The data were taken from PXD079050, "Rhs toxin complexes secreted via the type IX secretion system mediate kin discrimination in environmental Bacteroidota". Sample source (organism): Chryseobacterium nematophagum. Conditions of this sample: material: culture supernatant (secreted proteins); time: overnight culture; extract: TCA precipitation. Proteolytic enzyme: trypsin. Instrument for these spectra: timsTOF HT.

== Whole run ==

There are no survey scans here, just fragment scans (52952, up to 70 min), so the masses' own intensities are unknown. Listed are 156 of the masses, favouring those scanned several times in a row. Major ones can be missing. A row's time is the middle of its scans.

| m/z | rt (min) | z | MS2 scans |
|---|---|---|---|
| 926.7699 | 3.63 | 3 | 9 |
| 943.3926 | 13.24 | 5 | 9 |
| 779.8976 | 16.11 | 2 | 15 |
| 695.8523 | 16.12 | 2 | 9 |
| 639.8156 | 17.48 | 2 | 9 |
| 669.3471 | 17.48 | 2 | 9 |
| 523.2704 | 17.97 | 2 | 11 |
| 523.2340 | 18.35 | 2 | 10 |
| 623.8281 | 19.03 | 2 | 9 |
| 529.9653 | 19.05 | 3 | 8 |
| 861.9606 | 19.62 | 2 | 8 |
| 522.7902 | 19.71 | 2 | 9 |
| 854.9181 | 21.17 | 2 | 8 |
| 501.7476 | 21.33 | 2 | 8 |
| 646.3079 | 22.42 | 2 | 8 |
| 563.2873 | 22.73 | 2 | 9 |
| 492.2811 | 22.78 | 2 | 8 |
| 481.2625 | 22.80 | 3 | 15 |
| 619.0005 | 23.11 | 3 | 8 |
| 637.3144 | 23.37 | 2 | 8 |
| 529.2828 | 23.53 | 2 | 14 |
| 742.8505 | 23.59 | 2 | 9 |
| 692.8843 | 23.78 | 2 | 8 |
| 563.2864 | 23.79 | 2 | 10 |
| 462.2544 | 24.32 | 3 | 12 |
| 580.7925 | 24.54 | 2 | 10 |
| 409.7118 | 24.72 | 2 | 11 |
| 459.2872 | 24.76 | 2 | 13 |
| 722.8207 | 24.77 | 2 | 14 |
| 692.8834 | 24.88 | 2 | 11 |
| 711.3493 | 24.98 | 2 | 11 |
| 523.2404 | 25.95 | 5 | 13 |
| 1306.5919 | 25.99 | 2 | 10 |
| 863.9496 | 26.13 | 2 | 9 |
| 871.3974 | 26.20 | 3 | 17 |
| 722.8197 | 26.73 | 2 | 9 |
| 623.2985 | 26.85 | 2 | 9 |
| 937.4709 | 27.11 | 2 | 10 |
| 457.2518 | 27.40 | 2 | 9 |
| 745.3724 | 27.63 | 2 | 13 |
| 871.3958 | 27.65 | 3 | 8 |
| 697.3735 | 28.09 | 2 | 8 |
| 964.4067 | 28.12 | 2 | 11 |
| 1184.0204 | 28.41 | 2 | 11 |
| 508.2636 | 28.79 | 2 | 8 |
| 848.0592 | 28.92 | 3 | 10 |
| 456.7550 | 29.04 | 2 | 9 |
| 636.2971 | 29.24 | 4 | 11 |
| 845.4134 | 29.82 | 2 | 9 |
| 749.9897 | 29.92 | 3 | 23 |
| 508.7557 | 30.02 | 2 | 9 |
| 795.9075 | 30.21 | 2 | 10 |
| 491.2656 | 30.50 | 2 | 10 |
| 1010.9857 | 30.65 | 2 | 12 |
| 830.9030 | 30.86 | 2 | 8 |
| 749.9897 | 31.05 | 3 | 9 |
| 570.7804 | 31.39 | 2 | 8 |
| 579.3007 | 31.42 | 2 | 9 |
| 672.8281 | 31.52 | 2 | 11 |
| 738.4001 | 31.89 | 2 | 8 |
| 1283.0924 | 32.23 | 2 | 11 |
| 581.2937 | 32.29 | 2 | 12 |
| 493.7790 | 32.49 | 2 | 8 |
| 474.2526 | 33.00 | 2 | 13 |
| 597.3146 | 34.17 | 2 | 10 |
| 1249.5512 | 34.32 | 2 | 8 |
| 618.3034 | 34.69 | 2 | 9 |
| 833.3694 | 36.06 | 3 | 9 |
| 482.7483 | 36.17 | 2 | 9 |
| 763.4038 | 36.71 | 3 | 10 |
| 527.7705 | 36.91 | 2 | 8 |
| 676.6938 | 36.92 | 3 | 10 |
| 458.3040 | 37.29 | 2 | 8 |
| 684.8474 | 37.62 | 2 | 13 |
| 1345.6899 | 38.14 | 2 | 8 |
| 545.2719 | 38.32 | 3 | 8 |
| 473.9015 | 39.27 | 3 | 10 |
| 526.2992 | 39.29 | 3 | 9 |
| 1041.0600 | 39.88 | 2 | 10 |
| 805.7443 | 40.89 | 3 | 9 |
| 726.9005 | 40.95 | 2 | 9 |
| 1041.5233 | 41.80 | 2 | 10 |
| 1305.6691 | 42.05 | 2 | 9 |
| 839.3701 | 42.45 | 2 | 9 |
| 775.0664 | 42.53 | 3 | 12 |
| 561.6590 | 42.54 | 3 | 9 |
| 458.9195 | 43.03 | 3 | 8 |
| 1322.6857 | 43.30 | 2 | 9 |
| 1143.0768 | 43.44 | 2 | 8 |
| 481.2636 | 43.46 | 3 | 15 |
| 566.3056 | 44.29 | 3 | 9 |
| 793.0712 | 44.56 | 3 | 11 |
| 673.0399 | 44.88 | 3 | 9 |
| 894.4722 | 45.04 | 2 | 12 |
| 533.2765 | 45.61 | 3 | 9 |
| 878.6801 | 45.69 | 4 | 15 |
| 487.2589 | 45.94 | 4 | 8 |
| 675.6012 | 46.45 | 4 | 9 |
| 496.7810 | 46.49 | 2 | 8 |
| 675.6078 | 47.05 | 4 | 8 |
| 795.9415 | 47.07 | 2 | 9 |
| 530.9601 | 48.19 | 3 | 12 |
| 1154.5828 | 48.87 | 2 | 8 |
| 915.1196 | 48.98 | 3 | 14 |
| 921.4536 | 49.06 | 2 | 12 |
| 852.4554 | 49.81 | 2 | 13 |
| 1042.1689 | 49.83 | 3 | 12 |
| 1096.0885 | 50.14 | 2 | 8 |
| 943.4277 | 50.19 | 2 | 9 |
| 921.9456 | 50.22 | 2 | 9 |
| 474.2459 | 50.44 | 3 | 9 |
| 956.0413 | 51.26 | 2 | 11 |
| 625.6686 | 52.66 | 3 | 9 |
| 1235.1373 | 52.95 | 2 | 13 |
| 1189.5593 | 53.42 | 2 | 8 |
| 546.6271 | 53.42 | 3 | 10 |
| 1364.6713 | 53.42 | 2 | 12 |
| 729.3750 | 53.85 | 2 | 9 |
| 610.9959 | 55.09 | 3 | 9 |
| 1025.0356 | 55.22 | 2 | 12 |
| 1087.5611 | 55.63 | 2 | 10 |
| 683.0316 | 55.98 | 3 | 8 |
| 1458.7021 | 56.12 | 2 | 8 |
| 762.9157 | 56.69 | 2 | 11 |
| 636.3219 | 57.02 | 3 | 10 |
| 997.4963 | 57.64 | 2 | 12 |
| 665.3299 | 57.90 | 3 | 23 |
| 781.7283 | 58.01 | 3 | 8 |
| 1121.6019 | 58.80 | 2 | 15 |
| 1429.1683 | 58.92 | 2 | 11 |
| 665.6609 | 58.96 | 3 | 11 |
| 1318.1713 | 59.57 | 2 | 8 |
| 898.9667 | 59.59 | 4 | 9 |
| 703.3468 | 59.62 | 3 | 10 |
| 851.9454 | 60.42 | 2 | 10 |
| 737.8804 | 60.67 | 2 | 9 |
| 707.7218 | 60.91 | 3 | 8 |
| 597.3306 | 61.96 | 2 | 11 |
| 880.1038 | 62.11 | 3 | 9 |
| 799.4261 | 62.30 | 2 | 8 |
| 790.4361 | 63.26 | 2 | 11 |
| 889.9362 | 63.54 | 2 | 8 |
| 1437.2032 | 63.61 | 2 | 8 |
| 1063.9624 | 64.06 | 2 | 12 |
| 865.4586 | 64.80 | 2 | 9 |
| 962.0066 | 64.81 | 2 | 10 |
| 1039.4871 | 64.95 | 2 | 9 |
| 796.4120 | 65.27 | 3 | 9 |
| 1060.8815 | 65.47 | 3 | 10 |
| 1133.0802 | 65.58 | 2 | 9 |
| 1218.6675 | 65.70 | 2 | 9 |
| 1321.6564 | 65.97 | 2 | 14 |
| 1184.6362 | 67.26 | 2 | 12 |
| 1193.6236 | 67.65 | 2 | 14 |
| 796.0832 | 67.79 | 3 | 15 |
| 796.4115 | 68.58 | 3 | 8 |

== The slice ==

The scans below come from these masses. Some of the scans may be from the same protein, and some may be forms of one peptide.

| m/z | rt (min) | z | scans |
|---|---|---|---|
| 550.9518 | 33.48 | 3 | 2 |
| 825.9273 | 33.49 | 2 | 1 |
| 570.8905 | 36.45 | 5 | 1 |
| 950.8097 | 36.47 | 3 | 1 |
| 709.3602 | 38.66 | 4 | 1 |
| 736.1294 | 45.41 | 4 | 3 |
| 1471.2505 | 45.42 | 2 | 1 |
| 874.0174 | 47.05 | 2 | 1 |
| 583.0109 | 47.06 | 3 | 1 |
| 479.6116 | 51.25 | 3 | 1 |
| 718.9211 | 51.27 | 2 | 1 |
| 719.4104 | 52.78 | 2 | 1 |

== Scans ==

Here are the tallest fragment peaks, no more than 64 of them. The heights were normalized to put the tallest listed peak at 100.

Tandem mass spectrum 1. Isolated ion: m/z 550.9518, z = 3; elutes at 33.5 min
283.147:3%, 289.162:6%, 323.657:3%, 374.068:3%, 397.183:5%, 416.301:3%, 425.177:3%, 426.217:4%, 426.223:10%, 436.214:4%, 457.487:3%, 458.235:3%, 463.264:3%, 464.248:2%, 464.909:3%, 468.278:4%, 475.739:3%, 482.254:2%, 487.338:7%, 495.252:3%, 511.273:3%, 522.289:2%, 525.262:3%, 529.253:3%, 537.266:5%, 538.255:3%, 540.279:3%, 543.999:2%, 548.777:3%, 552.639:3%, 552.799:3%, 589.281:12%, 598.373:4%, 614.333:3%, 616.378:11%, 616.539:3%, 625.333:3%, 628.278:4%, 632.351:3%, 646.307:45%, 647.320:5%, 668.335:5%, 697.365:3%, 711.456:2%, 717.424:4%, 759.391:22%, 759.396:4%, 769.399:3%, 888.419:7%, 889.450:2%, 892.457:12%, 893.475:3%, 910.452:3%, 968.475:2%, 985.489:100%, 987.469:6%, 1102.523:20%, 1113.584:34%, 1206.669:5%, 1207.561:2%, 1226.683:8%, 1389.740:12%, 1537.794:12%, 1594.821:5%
Peptide: GGFYLKPEIGYHNR (0.99)
Fragment ions: 289.162 = y2; 323.657 = y5 2+; 425.177 = b4; 426.223 = y3; 436.214 = y7-NH3 2+; 548.777 = y9-NH3 2+; 589.281 = y4; 646.307 = y5; 759.391 = y6; 892.457 = b8; 985.489 = y8; 1113.584 = y9; 1226.683 = y10; 1389.740 = y11

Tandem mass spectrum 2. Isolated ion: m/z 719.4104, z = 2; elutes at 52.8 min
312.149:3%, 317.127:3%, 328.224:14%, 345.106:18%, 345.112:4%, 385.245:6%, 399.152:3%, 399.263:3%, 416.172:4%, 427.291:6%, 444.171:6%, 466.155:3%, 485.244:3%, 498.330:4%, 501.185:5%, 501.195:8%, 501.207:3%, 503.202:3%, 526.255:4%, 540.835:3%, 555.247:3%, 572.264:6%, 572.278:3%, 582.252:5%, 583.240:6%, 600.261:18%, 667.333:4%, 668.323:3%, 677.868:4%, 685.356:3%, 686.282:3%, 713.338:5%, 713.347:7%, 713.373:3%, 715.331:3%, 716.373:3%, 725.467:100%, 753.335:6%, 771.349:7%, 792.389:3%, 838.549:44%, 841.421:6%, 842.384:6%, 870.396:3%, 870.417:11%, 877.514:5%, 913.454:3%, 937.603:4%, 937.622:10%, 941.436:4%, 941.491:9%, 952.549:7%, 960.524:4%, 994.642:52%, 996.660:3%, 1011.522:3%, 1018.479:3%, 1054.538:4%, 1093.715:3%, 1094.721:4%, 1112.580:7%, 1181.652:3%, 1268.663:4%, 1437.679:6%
Peptide: NN[Deamidated]DVGVIPVAALVR (0.55) / N[Deamidated]NDVGVIPVAALVR (0.35)
Fragment ions, taking the likeliest candidate: 345.106 = b3; 444.171 = b4; 501.195 = b5; 572.264 = a6; 582.252 = b6-H2O; 583.240 = b6-NH3; 600.261 = b6; 685.356 = a7; 713.347 = b7; 725.467 = y7; 792.389 = b8-H2O; 838.549 = y8; 937.622 = y9; 994.642 = y10; 1093.715 = y11; 1094.721 = y11 isotope

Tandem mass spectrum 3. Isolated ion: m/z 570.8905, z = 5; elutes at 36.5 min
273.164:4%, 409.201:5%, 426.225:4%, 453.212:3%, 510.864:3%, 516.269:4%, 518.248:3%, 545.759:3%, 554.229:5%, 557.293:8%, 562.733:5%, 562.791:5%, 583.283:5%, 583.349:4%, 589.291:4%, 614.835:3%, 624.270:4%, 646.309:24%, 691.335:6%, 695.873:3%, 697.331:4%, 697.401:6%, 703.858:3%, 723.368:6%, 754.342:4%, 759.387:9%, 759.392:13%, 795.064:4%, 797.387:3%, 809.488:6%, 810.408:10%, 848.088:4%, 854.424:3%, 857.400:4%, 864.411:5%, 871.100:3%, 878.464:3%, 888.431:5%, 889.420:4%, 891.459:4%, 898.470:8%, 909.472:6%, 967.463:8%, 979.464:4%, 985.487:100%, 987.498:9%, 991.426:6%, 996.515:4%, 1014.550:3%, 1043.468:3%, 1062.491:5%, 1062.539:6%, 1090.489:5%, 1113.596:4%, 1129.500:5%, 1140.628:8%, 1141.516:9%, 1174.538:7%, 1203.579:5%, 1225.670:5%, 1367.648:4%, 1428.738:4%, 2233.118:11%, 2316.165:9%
Against scan 1, the neutral mass is about 1199.58 Da heavier. The peaks in common include scan 1's y3, y4, y5, y6, y8 and y9.
Peptide: VASNVM[Oxidation]VDRPDGGFYLKPEIGYHNR (0.90)
Fragment ions: 409.201 = y3-NH3; 426.225 = y3; 557.293 = y9 2+; 589.291 = y4; 646.309 = y5; 697.331 = int PEIGYH; 759.392 = y6; 888.431 = y7; 967.463 = y8-H2O; 985.487 = y8; 1113.596 = y9; 1367.648 = y24-NH3 2+; 2233.118 = y19; 2316.165 = y20-CH4SO

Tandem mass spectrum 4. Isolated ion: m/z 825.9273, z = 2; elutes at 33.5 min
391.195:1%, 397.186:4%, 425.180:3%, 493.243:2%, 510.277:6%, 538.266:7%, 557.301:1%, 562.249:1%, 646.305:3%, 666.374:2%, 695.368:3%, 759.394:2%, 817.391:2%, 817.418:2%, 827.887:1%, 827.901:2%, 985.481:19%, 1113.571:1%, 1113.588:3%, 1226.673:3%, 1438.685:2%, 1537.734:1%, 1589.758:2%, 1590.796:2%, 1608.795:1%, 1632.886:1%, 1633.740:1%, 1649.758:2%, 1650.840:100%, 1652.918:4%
Same neutral mass as scan 1, at another charge and at about the same time. Shared peaks include that scan's b4, y5, y6, y8, y9 and y10.
Peptide: GGFYLKPEIGYHNR (0.90)
Fragment ions: 397.186 = a4; 425.180 = b4; 493.243 = y8 2+; 538.266 = b5; 557.301 = y9 2+; 646.305 = y5; 666.374 = b6; 695.368 = y11 2+; 759.394 = y6; 817.418 = precursor-NH3 2+; 985.481 = y8; 1113.588 = y9; 1226.673 = y10; 1650.840 = precursor

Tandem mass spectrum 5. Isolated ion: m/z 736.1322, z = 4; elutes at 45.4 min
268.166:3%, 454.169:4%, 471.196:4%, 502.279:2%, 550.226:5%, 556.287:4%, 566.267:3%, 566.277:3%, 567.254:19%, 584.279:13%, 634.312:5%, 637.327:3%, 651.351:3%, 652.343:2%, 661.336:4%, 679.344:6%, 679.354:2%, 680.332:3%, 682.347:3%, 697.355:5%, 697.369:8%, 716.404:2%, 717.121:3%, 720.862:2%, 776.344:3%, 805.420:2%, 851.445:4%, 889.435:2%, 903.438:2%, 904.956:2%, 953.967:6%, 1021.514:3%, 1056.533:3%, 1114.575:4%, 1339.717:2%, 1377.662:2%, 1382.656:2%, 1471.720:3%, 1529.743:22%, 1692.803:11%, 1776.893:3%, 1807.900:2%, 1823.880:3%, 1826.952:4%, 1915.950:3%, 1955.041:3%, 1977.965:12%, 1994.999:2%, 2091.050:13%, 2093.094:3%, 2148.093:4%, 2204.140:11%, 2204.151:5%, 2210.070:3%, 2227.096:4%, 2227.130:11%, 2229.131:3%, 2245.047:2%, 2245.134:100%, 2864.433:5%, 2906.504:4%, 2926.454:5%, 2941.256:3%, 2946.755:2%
Peptide: QNNNLIPGIATLYPHKYDIDANNQSK (0.99)
Fragment ions: 268.166 = int IPG; 454.169 = b4-NH3; 471.196 = b4; 556.287 = a5; 566.267 = b5-H2O; 567.254 = b5-NH3; 584.279 = b5; 661.336 = y6; 679.354 = b6-H2O; 680.332 = b6-NH3; 697.369 = b6; 776.344 = y7; 851.445 = b8; 889.435 = y8; 903.438 = y15 2+; 953.967 = y16 2+; 1114.575 = y20-NH3 2+; 1529.743 = y13; 1692.803 = y14; 1977.965 = y17; 2091.050 = y18; 2148.093 = y19; 2227.130 = y20-H2O; 2245.134 = y20

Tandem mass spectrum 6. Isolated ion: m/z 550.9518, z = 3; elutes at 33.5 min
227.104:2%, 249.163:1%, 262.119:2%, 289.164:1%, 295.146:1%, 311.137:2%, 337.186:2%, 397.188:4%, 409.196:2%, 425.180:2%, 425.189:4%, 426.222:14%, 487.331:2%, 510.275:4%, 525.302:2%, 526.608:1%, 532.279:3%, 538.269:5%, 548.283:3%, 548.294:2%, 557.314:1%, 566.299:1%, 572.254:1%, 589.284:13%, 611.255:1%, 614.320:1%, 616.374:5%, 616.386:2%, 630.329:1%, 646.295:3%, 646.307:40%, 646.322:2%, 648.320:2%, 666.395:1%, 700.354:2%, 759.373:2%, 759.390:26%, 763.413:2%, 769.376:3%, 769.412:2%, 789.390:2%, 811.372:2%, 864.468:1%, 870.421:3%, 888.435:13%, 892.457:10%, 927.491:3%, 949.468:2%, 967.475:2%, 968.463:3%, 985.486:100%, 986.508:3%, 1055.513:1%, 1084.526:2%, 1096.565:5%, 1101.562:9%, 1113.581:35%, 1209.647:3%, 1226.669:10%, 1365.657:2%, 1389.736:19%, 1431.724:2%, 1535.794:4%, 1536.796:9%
Same precursor as scan 1 and at about the same time. Recurring here: scan 1's y3, y4, y5, y6, y8, y9, y10 and y11.
Peptide: GGFYLKPEIGYHNR (0.99)
Fragment ions: 227.104 = int PE; 262.119 = b3; 289.164 = y2; 295.146 = y4 2+; 311.137 = int FY; 397.188 = a4; 409.196 = y3-NH3; 425.180 = b4; 426.222 = y3; 510.275 = a5; 538.269 = b5; 548.283 = y9-H2O 2+; 572.254 = y4-NH3; 589.284 = y4; 646.307 = y5; 759.390 = y6; 763.413 = b7; 864.468 = a8; 870.421 = y7-H2O; 888.435 = y7; 892.457 = b8; 967.475 = y8-H2O; 968.463 = y8-NH3; 985.486 = y8; 1096.565 = y9-NH3; 1113.581 = y9; 1209.647 = y10-NH3; 1226.669 = y10; 1389.736 = y11; 1536.796 = y12

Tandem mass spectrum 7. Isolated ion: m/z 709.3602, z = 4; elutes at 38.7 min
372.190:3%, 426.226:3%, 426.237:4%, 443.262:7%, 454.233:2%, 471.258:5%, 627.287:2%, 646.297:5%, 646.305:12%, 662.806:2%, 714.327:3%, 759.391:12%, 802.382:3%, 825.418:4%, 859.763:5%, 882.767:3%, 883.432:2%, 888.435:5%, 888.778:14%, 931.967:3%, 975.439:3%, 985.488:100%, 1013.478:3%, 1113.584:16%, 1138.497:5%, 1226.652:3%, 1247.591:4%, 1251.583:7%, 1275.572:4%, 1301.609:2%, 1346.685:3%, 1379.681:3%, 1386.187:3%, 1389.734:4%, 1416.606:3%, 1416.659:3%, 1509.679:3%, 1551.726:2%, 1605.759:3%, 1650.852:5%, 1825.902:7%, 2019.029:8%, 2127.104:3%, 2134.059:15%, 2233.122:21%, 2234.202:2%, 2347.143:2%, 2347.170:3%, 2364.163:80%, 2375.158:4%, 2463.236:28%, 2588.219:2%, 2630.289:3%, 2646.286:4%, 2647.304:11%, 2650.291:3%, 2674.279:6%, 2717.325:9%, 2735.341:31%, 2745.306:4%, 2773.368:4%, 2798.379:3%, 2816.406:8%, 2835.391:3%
Against scan 3, the neutral mass is about 16.00 Da lighter. Recurring here: scan 3's y3, y5, y6, y7, y8, y9 and y19.
Peptide: VASNVMVDRPDGGFYLKPEIGYHNR (0.99)
Fragment ions: 372.190 = b4; 426.226 = y3; 443.262 = a5; 454.233 = b5-NH3; 471.258 = b5; 646.305 = y5; 759.391 = y6; 859.763 = y22 3+; 883.432 = y15 2+; 888.435 = y7; 888.778 = y23 3+; 931.967 = y16 2+; 985.488 = y8; 1113.584 = y9; 1389.734 = y11; 1650.852 = y14; 2019.029 = y17; 2134.059 = y18; 2233.122 = y19; 2347.143 = y20-NH3; 2364.163 = y20; 2463.236 = y21; 2646.286 = y23-H2O; 2647.304 = y23-NH3; 2717.325 = y24-H2O; 2735.341 = y24

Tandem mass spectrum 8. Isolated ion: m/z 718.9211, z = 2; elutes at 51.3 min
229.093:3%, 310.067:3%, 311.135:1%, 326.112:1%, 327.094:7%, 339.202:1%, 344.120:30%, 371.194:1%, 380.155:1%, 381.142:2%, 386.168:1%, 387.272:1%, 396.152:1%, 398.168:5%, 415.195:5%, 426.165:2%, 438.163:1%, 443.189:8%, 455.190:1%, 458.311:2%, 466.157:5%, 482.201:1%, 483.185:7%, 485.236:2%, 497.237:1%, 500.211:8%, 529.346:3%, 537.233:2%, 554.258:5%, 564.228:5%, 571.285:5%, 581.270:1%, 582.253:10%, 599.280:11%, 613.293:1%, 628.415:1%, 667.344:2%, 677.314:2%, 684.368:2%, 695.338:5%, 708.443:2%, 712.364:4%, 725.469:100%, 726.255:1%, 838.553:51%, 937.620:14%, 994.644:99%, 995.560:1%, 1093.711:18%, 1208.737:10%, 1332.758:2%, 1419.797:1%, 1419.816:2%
Peptide: NNDVGVIPVAALVR (0.99)
Fragment ions: 229.093 = b2; 326.112 = b3-H2O; 327.094 = b3-NH3; 339.202 = int PVAA; 344.120 = b3; 371.194 = int DVGV; 386.168 = int NDVG; 387.272 = y3; 415.195 = a4; 426.165 = b4-NH3; 443.189 = b4; 458.311 = y4; 482.201 = b5-H2O; 483.185 = b5-NH3; 500.211 = b5; 529.346 = y5; 571.285 = a6; 581.270 = b6-H2O; 582.253 = b6-NH3; 599.280 = b6; 628.415 = y6; 684.368 = a7; 695.338 = b7-NH3; 708.443 = y7-NH3; 712.364 = b7; 725.469 = y7; 838.553 = y8; 937.620 = y9; 994.644 = y10; 1093.711 = y11; 1208.737 = y12

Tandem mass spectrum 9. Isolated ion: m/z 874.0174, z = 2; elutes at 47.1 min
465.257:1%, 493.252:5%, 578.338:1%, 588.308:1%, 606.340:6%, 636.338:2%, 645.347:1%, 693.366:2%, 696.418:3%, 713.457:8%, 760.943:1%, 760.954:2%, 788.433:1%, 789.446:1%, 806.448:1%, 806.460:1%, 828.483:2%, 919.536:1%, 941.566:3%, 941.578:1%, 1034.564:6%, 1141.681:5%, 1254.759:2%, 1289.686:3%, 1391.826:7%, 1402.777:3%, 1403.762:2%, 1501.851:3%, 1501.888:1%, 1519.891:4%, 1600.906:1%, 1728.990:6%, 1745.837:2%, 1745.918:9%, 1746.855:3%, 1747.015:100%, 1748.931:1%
Peptide: NIQHISIIDPTGIVVK (0.90) / NIQHLSIIDPTGIVVK (0.05)
Fragment ions, taking the likeliest candidate: 465.257 = a4; 493.252 = b4; 578.338 = a5; 606.340 = b5; 636.338 = b12-H2O 2+; 645.347 = b12 2+; 693.366 = b6; 696.418 = y13 2+; 713.457 = y7; 806.448 = b7; 828.483 = y8; 919.536 = b8; 941.566 = y9; 1034.564 = b9; 1141.681 = y11; 1254.759 = y12; 1289.686 = b12; 1391.826 = y13; 1402.777 = b13; 1501.851 = b14; 1501.888 = y14-H2O; 1519.891 = y14; 1600.906 = b15; 1747.015 = precursor

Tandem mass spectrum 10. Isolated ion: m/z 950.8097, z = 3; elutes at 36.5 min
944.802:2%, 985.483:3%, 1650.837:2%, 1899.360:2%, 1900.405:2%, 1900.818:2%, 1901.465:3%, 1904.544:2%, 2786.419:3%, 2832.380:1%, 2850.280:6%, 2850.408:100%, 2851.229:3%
Peptide: VASNVM[Oxidation]VDRPDGGFYLKPEIGYHNR (0.60) / something unlisted (0.40)
Fragment ions: 944.802 = precursor-H2O 3+; 985.483 = y8; 1650.837 = y14; 2850.408 = precursor

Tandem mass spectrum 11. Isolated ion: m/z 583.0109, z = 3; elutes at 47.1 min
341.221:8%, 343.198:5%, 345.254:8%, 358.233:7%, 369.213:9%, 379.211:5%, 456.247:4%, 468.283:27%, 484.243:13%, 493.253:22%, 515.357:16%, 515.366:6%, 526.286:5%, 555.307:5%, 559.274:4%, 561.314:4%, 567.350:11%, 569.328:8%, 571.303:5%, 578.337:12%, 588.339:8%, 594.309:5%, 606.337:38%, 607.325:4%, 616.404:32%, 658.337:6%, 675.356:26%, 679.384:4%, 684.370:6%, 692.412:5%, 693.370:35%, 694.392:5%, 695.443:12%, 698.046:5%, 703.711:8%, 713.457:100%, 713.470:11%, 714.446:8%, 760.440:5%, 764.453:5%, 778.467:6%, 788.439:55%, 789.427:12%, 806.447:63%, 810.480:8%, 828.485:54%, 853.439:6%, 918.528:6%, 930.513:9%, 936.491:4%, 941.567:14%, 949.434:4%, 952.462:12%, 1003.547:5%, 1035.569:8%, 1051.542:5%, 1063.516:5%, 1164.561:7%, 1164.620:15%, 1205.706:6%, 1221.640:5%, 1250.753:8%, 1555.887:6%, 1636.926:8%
Same neutral mass as scan 9, in a different charge state and at about the same time. The peaks in common include that scan's b4, b5, b6, b7, y7, y8 and y9.
Peptide: NIQHISIIDPTGIVVK (0.90) / NIQHLSIIDPTGIVVK (0.05)
Fragment ions, taking the likeliest candidate: 345.254 = y3; 369.213 = int PTGI; 379.211 = int IQH; 468.283 = int PTGIV; 493.253 = b4; 515.357 = y5; 567.350 = int PTGIVV; 606.337 = b5; 616.404 = y6; 675.356 = b6-H2O; 693.370 = b6; 695.443 = y7-H2O; 713.457 = y7; 788.439 = b7-H2O; 789.427 = b7-NH3; 806.447 = b7; 810.480 = y8-H2O; 828.485 = y8; 941.567 = y9

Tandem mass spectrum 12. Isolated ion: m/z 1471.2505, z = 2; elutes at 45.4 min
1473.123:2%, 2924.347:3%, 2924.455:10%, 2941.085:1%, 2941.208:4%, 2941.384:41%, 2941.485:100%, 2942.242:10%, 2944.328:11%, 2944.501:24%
Peptide: QNNNLIPGIATLYPHKYDIDANNQSK (0.60) / something unlisted (0.40)
Fragment ions: 2941.485 = precursor

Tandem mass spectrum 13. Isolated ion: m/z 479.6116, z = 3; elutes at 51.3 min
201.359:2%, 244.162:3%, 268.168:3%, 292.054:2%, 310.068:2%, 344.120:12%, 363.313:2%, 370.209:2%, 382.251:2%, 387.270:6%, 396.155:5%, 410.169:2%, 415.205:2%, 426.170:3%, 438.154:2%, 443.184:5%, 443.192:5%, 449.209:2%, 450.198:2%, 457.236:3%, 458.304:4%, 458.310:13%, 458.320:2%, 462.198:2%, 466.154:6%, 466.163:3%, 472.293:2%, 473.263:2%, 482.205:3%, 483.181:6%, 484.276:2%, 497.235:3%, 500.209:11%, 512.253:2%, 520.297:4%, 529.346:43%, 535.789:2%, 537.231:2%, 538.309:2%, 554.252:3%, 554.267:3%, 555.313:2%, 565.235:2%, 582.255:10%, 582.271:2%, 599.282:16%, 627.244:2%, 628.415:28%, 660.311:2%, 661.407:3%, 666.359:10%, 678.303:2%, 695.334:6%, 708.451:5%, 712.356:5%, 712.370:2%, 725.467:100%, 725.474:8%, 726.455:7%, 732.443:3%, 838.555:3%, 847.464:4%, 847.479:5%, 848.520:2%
The same neutral mass as scan 8, in a different charge state and at about the same time. Recurring here: that scan's b6, b7, y3, y4, y5, y6, y7 and y8.
Peptide: NNDVGVIPVAALVR (0.99)
Fragment ions: 268.168 = int PVA; 344.120 = b3; 387.270 = y3; 426.170 = b4-NH3; 443.192 = b4; 458.310 = y4; 482.205 = b5-H2O; 483.181 = b5-NH3; 500.209 = b5; 529.346 = y5; 582.255 = b6-NH3; 599.282 = b6; 628.415 = y6; 695.334 = b7-NH3; 708.451 = y7-NH3; 712.356 = b7; 725.467 = y7; 838.555 = y8

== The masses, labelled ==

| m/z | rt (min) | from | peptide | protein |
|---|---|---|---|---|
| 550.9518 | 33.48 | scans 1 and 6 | GGFYLKPEIGYHNR | Outer membrane protein beta-barrel domain-containing protein (A0A3M7L7H7) |
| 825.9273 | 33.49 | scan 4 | GGFYLKPEIGYHNR | Outer membrane protein beta-barrel domain-containing protein (A0A3M7L7H7) |
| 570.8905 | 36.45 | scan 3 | VASNVM[Oxidation]VDRPDGGFYLKPEIGYHNR | Outer membrane protein beta-barrel domain-containing protein (A0A3M7L7H7) |
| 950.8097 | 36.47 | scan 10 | VASNVM[Oxidation]VDRPDGGFYLKPEIGYHNR (uncertain) | Outer membrane protein beta-barrel domain-containing protein (A0A3M7L7H7), if the peptide is right |
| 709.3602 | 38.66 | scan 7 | VASNVMVDRPDGGFYLKPEIGYHNR | Outer membrane protein beta-barrel domain-containing protein (A0A3M7L7H7) |
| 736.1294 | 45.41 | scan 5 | QNNNLIPGIATLYPHKYDIDANNQSK | T9SS C-terminal target domain-containing protein (A0A3M7LEM2) |
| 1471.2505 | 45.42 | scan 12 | QNNNLIPGIATLYPHKYDIDANNQSK (uncertain) | T9SS C-terminal target domain-containing protein (A0A3M7LEM2), if the peptide is right |
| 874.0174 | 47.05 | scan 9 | NIQHISIIDPTGIVVK | T9SS C-terminal target domain-containing protein (A0A3M7LEM2) |
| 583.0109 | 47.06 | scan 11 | NIQHISIIDPTGIVVK | T9SS C-terminal target domain-containing protein (A0A3M7LEM2) |
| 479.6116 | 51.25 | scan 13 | NNDVGVIPVAALVR | Outer membrane protein beta-barrel domain-containing protein (A0A3M7L7H7) |
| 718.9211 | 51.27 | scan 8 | NNDVGVIPVAALVR | Outer membrane protein beta-barrel domain-containing protein (A0A3M7L7H7) |
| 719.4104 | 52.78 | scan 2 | NN[Deamidated]DVGVIPVAALVR (site uncertain) | Outer membrane protein beta-barrel domain-containing protein (A0A3M7L7H7) |

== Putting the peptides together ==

- Scans 1, 2, 3, 4, 6, 7, 8 and 13: 3 peptides of Outer membrane protein beta-barrel domain-containing protein (D1632_13970, A0A3M7L7H7). These scans cover residues 84-97 and 122-146 of its 187 residues. Scan 10 may belong here too.
- Scans 5, 9 and 11: 2 peptides of T9SS C-terminal target domain-containing protein (D1632_04235, A0A3M7LEM2). These scans cover residues 186-211 and 269-284 of its 322 residues. Scan 12 may belong here too.